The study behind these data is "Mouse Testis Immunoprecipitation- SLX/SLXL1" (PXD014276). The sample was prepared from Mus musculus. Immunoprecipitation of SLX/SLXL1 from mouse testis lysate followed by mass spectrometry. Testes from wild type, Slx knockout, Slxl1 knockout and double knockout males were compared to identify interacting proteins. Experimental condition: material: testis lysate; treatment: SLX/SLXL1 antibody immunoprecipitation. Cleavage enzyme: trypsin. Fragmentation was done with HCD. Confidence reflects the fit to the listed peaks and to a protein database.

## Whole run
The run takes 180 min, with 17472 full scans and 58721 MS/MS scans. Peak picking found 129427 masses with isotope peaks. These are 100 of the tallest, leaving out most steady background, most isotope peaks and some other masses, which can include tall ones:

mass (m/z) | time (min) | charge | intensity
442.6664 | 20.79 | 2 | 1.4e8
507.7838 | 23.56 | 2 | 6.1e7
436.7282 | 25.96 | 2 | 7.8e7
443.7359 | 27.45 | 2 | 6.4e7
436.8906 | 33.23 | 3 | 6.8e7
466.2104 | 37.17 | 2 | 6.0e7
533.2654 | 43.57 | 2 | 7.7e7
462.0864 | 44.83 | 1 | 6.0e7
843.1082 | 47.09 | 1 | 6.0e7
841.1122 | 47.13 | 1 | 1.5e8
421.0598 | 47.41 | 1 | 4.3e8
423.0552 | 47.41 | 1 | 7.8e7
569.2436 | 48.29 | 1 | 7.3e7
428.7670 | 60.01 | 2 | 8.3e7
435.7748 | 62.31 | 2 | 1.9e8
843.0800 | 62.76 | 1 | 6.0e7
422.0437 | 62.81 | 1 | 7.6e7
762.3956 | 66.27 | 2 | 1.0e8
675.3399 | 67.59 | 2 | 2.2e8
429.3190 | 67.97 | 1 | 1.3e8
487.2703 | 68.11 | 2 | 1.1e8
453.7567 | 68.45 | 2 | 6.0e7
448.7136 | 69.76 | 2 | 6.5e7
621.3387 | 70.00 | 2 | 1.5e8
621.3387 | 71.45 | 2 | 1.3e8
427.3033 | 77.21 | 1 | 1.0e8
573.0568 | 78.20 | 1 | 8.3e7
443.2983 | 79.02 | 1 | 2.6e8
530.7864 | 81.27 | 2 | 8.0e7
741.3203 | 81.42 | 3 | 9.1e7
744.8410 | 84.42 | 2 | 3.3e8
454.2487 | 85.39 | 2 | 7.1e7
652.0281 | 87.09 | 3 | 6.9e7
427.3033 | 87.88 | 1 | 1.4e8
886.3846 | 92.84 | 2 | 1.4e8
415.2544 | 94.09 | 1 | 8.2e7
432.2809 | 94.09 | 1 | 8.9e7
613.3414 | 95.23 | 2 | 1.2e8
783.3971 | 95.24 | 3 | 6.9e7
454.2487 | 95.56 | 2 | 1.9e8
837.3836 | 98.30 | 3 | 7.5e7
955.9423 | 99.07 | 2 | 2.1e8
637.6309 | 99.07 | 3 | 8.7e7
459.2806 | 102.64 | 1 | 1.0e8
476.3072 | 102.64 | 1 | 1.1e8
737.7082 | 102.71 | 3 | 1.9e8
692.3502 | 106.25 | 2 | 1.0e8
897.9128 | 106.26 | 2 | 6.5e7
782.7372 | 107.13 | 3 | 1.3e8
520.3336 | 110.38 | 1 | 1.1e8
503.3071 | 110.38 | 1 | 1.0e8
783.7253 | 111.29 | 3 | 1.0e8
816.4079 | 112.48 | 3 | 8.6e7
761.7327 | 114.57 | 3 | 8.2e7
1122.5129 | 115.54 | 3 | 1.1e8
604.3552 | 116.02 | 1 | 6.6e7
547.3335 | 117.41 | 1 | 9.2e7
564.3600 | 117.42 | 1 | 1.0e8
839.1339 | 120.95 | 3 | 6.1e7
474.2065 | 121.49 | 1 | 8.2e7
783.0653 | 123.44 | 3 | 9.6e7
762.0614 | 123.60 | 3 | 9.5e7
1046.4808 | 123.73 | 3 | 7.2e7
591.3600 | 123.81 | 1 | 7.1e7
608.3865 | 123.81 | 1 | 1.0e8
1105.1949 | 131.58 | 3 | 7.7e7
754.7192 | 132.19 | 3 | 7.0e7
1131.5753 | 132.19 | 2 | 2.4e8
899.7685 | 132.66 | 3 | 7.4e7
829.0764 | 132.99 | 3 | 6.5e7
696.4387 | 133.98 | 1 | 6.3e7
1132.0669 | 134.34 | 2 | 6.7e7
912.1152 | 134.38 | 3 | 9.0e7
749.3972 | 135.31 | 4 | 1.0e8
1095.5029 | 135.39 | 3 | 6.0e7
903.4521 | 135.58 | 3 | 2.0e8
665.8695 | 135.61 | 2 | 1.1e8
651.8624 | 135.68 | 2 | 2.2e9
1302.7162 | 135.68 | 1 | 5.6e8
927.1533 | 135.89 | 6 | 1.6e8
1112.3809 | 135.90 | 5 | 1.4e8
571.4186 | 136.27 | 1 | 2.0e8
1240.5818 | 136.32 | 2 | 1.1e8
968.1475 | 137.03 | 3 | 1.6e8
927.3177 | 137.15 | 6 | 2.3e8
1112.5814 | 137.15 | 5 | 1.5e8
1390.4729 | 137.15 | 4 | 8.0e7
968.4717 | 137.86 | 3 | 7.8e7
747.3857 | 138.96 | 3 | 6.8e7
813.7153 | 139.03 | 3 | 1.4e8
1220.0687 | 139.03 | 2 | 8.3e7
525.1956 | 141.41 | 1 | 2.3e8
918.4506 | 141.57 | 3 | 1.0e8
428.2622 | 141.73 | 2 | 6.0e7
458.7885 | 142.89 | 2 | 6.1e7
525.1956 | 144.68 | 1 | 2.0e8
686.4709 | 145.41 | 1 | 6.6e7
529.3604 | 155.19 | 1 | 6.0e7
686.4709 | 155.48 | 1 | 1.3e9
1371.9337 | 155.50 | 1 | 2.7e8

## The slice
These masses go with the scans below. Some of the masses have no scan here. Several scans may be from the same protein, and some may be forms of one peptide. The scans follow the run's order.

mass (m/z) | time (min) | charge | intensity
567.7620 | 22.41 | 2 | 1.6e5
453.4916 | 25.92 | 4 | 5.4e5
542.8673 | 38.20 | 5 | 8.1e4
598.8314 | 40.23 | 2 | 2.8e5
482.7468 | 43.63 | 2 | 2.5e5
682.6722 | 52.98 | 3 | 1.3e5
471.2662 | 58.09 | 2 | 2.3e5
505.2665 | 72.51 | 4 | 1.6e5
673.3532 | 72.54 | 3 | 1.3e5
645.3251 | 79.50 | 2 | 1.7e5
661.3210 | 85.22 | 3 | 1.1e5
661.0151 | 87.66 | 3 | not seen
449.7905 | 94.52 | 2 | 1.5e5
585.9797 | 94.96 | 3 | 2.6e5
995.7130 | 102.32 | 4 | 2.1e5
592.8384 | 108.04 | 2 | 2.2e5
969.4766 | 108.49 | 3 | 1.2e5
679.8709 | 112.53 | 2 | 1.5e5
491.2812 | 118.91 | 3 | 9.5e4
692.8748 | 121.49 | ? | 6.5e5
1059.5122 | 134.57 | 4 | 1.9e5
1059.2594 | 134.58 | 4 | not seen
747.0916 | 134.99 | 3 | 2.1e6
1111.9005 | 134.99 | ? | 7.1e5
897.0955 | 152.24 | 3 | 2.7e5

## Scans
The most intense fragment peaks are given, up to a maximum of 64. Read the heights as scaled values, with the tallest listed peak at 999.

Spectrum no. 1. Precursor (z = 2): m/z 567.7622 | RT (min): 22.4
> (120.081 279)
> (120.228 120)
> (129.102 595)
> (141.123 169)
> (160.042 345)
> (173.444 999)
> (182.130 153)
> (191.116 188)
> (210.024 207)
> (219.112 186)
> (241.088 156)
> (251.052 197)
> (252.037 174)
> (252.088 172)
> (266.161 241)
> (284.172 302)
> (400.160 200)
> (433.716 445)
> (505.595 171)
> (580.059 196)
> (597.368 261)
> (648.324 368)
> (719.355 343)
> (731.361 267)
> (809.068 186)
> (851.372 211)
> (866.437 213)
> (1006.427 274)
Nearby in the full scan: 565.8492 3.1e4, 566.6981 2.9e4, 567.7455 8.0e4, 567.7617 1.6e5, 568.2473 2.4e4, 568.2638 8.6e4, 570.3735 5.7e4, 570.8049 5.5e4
Matches:
1. KC[Carbamidomethyl]DHFYHK | strong
Labelled peaks:
129.10	y1-H2O
284.17	y2
120.08	immonium F
1006.43	y7
731.36	y5
266.16	y2-H2O

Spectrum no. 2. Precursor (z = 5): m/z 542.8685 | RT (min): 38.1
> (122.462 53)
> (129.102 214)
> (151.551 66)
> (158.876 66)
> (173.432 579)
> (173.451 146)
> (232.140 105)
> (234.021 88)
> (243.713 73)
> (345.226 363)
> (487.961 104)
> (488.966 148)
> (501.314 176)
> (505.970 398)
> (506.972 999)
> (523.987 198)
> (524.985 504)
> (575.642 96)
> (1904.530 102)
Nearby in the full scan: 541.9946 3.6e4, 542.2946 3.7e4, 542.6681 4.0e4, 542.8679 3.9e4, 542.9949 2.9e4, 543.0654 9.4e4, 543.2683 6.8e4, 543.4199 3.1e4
Matches: no confident match

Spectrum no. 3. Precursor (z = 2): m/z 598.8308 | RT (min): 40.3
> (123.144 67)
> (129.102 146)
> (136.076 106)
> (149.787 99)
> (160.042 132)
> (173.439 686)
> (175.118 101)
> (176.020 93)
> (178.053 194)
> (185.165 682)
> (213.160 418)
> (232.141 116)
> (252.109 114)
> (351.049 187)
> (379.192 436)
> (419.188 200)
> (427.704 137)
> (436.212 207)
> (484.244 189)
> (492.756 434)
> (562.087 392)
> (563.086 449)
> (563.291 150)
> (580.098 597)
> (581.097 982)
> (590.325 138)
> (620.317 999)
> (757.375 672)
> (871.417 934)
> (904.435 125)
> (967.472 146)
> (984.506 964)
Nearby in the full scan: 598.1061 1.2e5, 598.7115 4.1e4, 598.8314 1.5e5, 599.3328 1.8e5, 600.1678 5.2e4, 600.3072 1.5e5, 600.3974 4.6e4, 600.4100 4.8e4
Matches:
1. VIINHGYQPR | very strong
Labelled peaks:
620.32	y5
984.51	y8
871.42	y7
185.17	a2
757.38	y6
379.19	y6++
492.76	y8++
213.16	b2
436.21	y7++
484.24	y8-NH3++
563.29	y4
967.47	y8-NH3
590.33	precursor-NH3++
427.70	y7-NH3++
252.11	NH internal
136.08	immonium Y
175.12	y1

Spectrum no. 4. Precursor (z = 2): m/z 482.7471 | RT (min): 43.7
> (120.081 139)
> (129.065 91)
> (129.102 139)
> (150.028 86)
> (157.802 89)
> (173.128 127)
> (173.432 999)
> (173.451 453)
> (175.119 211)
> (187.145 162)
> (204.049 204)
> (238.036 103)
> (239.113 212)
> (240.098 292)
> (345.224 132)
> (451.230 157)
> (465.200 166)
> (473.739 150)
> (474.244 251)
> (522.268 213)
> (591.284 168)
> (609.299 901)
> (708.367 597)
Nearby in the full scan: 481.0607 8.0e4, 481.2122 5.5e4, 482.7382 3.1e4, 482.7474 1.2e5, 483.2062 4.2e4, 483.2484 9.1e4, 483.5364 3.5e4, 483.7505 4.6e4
Matches:
1. QQVSAFER | very strong
Labelled peaks:
609.30	y5
708.37	y6
240.10	b2-NH3
522.27	y4
239.11	b2-H2O
175.12	y1
591.28	y5-H2O
451.23	y3
473.74	precursor-H2O++
120.08	immonium F

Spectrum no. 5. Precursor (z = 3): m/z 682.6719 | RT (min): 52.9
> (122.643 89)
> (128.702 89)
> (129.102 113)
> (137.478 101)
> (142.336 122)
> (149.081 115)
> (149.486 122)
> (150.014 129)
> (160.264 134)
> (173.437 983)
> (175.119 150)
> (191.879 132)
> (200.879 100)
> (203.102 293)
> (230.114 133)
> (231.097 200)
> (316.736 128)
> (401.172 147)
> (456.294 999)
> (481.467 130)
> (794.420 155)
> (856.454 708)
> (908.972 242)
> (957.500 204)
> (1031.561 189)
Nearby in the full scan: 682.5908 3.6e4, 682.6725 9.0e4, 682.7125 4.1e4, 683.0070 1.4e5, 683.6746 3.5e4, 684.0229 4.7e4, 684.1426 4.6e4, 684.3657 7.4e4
Matches:
1. TETQDTAVDKTPSTDPALR | strong
Labelled peaks:
456.29	y4
856.45	y8
203.10	a2
957.50	y9
231.10	b2
175.12	y1
230.11	TQ internal

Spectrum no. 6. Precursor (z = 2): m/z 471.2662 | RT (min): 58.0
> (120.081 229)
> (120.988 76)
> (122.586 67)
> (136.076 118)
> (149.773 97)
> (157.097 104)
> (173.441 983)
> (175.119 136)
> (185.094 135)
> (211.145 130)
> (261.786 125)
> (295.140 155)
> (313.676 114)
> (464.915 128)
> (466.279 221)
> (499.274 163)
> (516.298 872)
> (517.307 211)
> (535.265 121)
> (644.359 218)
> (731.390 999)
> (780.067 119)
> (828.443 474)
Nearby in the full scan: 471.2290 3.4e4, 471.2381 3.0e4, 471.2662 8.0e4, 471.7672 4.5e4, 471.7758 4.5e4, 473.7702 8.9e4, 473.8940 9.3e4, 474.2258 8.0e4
Matches:
1. IPSQPLMR | very strong
Labelled peaks:
731.39	y6
516.30	y4
828.44	y7
644.36	y5
499.27	y4-NH3
175.12	y1
185.09	PS internal
211.15	b2
157.10	PS-CO internal

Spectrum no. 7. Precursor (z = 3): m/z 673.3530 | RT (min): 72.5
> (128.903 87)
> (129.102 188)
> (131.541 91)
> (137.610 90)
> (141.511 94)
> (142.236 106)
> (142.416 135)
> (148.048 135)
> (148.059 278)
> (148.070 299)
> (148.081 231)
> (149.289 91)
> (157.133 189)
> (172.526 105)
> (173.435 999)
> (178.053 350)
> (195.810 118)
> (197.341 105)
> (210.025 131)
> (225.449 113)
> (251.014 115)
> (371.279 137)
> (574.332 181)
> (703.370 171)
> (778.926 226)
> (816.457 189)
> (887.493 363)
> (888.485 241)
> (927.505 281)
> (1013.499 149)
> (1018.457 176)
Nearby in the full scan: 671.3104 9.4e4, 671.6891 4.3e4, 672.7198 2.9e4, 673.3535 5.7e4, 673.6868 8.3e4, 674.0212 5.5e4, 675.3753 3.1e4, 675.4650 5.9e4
Matches:
1. MDSKPLMGSAIALESKPSR | strong
Labelled peaks:
887.49	y8
778.93	y15++
816.46	y7
574.33	y5
1018.46	b10
703.37	y6

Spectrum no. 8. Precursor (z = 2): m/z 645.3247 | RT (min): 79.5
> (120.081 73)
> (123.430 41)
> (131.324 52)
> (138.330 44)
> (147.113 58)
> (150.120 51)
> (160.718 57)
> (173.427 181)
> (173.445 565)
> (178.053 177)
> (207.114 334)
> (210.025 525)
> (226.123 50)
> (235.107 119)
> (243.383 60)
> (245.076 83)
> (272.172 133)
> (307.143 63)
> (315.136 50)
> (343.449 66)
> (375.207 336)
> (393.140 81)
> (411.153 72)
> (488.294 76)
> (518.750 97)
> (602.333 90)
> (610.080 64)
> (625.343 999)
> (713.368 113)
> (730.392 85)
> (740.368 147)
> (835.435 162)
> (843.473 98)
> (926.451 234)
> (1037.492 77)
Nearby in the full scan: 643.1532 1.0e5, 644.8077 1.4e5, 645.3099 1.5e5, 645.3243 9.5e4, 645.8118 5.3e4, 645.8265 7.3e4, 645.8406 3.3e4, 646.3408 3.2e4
Matches:
1. EDTTLQNLPMK | very strong
Labelled peaks:
375.21	y3
713.37	y6-NH3
843.47	y7
602.33	y5
730.39	y6
245.08	b2
488.29	y4
147.11	y1

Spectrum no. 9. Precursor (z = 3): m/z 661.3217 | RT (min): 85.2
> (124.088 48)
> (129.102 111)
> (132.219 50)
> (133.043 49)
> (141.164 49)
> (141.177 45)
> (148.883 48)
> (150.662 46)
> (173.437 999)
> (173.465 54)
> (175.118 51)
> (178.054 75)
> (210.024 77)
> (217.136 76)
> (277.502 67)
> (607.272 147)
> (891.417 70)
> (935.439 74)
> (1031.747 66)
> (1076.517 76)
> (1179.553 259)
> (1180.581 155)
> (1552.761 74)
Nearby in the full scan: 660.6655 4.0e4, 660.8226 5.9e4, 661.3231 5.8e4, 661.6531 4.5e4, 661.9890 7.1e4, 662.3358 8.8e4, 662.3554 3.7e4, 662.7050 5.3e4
Matches:
1. LSAC[Carbamidomethyl]GWKPFTQVSEESR | strong
Labelled peaks:
1179.55	y10
607.27	y5
935.44	y8
891.42	y15++
175.12	y1
133.04	immonium C(cam)

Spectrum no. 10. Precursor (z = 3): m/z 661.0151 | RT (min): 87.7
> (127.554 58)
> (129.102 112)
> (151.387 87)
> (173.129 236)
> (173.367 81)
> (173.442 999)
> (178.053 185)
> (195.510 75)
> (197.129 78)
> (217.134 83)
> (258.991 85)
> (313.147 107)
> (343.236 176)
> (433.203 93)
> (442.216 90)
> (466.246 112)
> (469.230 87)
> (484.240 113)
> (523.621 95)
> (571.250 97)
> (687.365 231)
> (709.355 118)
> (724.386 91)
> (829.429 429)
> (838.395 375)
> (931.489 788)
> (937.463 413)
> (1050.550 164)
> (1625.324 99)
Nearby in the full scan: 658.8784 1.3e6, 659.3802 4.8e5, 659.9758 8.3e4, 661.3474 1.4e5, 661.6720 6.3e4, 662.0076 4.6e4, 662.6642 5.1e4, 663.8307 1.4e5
Matches:
1. KPEEPQEVLPFSEGAPVK | strong
Labelled peaks:
931.49	y9
937.46	b8
838.40	b7
687.37	y7
343.24	y3
1050.55	b9
709.36	b6
484.24	b4
466.25	y9++
129.10	y1-H2O
469.23	b8++
197.13	PV internal

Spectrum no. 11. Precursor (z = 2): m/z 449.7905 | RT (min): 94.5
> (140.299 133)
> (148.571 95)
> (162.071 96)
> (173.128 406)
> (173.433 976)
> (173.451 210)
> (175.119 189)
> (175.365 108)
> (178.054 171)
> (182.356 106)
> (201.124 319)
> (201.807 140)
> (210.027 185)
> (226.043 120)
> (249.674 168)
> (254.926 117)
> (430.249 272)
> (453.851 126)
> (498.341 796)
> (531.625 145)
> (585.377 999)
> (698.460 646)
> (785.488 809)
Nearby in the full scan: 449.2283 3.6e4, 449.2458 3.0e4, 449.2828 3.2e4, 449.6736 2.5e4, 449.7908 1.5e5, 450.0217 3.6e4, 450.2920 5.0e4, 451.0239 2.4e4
Matches:
1. LSISPLIR | very strong
Labelled peaks:
585.38	y5
785.49	y7
498.34	y4
698.46	y6
173.13	a2
201.12	b2
175.12	y1
249.67	y4++

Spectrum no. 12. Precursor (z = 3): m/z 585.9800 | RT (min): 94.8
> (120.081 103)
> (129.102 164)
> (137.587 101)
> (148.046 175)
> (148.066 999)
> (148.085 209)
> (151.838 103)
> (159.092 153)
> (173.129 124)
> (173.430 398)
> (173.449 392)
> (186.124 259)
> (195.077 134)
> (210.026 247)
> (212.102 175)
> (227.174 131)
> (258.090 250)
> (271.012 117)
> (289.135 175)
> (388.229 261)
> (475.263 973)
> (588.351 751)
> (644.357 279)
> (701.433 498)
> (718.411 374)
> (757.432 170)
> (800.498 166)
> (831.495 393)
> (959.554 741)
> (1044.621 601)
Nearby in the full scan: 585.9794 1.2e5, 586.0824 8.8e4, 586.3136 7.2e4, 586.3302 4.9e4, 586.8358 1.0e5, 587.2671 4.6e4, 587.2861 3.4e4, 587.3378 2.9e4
Matches:
1. NPDPC[Carbamidomethyl]KPFVLISAAAR | strong
Labelled peaks:
475.26	y5
588.35	y6
1044.62	y10
701.43	y7
388.23	y4
212.10	b2
800.50	y8
195.08	b2-NH3
120.08	immonium F

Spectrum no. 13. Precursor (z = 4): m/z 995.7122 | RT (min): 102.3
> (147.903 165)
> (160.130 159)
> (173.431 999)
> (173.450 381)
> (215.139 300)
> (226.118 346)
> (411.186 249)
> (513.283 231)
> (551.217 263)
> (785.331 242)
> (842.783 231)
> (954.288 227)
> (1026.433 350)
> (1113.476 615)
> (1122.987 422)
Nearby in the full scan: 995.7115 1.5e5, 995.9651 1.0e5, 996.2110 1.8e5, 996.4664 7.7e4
Matches:
1. ELADIDVEAQKEPAPQPTSTDVAESMISGPSPHC[Carbamidomethyl]EDK picked at isotope +1 | weak
Labelled peaks:
1113.48	y10
1122.99	y21++
1026.43	y9
226.12	PQ internal
215.14	a2
551.22	y4
411.19	b4-H2O
785.33	y6

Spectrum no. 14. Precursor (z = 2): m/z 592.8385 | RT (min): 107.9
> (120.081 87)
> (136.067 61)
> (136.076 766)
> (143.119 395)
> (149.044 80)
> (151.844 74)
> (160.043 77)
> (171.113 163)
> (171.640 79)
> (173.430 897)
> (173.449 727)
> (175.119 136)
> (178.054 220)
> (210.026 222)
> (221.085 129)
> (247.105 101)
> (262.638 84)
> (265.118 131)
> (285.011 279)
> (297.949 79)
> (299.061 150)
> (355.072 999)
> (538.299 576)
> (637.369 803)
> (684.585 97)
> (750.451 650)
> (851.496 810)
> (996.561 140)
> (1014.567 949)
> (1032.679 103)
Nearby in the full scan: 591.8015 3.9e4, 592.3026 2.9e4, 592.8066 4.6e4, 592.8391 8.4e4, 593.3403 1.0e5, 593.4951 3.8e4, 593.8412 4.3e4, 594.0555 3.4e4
Matches:
1. AVYTLVSLYR | very strong
Labelled peaks:
1014.57	y8
851.50	y7
637.37	y5
136.08	immonium Y
750.45	y6
538.30	y4
143.12	a2
171.11	b2
996.56	y8-H2O
175.12	y1
265.12	YT internal

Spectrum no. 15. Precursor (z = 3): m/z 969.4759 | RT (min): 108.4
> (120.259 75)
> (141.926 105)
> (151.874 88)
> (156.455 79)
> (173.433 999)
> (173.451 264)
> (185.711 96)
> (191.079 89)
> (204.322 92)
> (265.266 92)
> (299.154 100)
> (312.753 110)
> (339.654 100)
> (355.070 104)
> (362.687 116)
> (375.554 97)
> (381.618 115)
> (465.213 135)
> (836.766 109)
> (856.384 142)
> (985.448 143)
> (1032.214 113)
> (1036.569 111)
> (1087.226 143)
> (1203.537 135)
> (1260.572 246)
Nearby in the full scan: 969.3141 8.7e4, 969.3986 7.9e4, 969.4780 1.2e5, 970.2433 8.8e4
Matches:
1. QAPVRPEQGQGLANSIGAFEYVEC[Carbamidomethyl]SAK | weak
Labelled peaks:
1260.57	y11
985.45	y8
856.38	y7
465.21	y4
1203.54	y10

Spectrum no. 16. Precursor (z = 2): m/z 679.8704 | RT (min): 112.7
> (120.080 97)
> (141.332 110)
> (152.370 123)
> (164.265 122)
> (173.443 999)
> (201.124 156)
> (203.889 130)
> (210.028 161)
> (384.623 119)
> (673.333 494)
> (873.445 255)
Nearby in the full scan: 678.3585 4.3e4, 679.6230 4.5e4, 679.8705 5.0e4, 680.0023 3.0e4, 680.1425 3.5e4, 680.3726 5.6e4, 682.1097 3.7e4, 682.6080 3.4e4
Matches:
1. LSVSVSLPNEWK | strong
Labelled peaks:
673.33	y5
873.45	y7
201.12	b2

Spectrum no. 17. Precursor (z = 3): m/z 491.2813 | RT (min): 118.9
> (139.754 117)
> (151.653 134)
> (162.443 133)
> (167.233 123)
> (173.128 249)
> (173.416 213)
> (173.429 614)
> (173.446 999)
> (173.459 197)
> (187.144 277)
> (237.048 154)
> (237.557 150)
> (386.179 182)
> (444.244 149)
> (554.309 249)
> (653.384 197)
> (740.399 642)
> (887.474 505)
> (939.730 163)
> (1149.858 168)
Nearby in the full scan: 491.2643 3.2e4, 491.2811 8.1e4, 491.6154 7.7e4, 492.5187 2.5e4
Matches:
1. ITVGTLFSVLHER | strong
Labelled peaks:
740.40	y6
887.47	y7
187.14	a2
554.31	y4
653.38	y5
444.24	y7++

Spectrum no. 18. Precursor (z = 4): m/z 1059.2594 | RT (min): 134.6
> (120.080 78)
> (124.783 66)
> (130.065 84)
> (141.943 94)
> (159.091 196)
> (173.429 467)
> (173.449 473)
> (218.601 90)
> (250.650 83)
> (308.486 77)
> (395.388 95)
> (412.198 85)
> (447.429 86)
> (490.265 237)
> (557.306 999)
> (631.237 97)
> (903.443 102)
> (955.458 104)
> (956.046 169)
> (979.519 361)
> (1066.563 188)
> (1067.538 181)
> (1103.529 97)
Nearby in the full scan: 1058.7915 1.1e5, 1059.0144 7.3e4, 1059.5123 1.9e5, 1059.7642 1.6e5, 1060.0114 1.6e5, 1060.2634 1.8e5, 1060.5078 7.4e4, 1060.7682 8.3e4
Matches:
1. YSLQPWQSTPFEQVSVTPDHDPAAAAASWSPPIDPPTSR | weak
Labelled peaks:
557.31	y5
979.52	y9
490.27	y9++
159.09	immonium W
1066.56	y10
903.44	b7
412.20	QPW internal
120.08	immonium F

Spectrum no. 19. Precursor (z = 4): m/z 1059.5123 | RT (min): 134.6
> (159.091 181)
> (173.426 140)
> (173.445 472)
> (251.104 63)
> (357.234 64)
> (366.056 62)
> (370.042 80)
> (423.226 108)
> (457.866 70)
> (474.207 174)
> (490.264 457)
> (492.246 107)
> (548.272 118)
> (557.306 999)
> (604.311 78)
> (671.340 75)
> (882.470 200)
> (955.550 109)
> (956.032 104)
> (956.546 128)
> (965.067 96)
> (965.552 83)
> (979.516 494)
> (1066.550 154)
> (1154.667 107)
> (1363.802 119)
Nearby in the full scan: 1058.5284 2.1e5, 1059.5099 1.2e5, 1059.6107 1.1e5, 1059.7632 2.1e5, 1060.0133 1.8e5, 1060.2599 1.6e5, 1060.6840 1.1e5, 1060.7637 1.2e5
Matches:
1. YSLQPWQSTPFEQVSVTPDHDPAAAAASWSPPIDPPTSR picked at isotope +1 | weak
Labelled peaks:
557.31	y5
979.52	y9
490.26	y9++
882.47	y8
159.09	immonium W
1066.55	y10
423.23	PPID internal
492.25	b4
251.10	b2

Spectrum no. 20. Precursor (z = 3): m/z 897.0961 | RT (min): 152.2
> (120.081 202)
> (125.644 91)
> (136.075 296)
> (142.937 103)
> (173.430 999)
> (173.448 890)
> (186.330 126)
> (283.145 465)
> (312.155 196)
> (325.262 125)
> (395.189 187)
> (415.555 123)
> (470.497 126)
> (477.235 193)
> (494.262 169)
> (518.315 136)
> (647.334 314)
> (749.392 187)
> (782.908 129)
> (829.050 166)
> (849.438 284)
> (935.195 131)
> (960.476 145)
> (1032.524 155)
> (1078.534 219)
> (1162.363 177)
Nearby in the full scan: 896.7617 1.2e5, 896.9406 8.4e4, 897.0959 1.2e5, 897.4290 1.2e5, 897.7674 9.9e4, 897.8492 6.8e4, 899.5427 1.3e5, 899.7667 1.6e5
Matches: none found

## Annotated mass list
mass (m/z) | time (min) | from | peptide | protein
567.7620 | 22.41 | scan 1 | KC[Carbamidomethyl]DHFYHK | Prss50
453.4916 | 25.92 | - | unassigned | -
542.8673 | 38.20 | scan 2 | unassigned | -
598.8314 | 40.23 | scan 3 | VIINHGYQPR | Prss50
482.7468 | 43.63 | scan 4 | QQVSAFER | Kiaa1210
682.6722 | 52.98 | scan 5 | TETQDTAVDKTPSTDPALR | Kiaa1210
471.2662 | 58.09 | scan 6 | IPSQPLMR | Kiaa1210
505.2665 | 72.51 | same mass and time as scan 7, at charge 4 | MDSKPLMGSAIALESKPSR | Kiaa1210
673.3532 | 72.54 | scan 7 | MDSKPLMGSAIALESKPSR | Kiaa1210
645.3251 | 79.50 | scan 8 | EDTTLQNLPMK | Kiaa1210
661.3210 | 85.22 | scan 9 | LSAC[Carbamidomethyl]GWKPFTQVSEESR | Tex14
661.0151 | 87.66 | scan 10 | KPEEPQEVLPFSEGAPVK | Kiaa1210
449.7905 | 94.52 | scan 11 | LSISPLIR | Kiaa1210
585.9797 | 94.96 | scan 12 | NPDPC[Carbamidomethyl]KPFVLISAAAR | Kiaa1210
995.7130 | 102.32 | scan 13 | ELADIDVEAQKEPAPQPTSTDVAESMISGPSPHC[Carbamidomethyl]EDK picked at isotope +1 (uncertain) | Kiaa1210, if the peptide is right
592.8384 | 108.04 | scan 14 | AVYTLVSLYR | Diablo
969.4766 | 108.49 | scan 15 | QAPVRPEQGQGLANSIGAFEYVEC[Carbamidomethyl]SAK (uncertain) | RIKEN cDNA 4930544G11 gene (Q9CR99), if the peptide is right
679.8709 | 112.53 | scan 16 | LSVSVSLPNEWK | Kiaa1210
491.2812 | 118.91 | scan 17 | ITVGTLFSVLHER | Tex14
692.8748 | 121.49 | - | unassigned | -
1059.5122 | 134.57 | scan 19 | YSLQPWQSTPFEQVSVTPDHDPAAAAASWSPPIDPPTSR picked at isotope +1 (uncertain) | Kiaa1210, if the peptide is right
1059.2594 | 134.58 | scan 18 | YSLQPWQSTPFEQVSVTPDHDPAAAAASWSPPIDPPTSR (uncertain) | Kiaa1210, if the peptide is right
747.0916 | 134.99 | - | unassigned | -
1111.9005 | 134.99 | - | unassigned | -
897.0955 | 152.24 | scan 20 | unassigned | -

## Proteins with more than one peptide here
- Scans 1 and 3: 2 peptides of Probable threonine protease PRSS50 (Prss50, Q8BLH5). These scans cover residues 240-249 and 326-333 of its 439 residues.
- Scans 4, 5, 6, 7, 8, 10, 11, 12 and 16: 9 peptides of Acrosomal protein KIAA1210 (Kiaa1210, E9Q0C6). These scans cover residues 118-125, 261-279, 852-859, 996-1014, 1054-1061, 1293-1303, 1311-1328, 1343-1354 and 1519-1534 of its 1637 residues. Scans 13, 18 and 19 may belong here too.
- Scans 9 and 17: 2 peptides of Inactive serine/threonine-protein kinase TEX14 (Tex14, Q7M6U3). These scans cover residues 323-335 and 841-857 of its 1450 residues.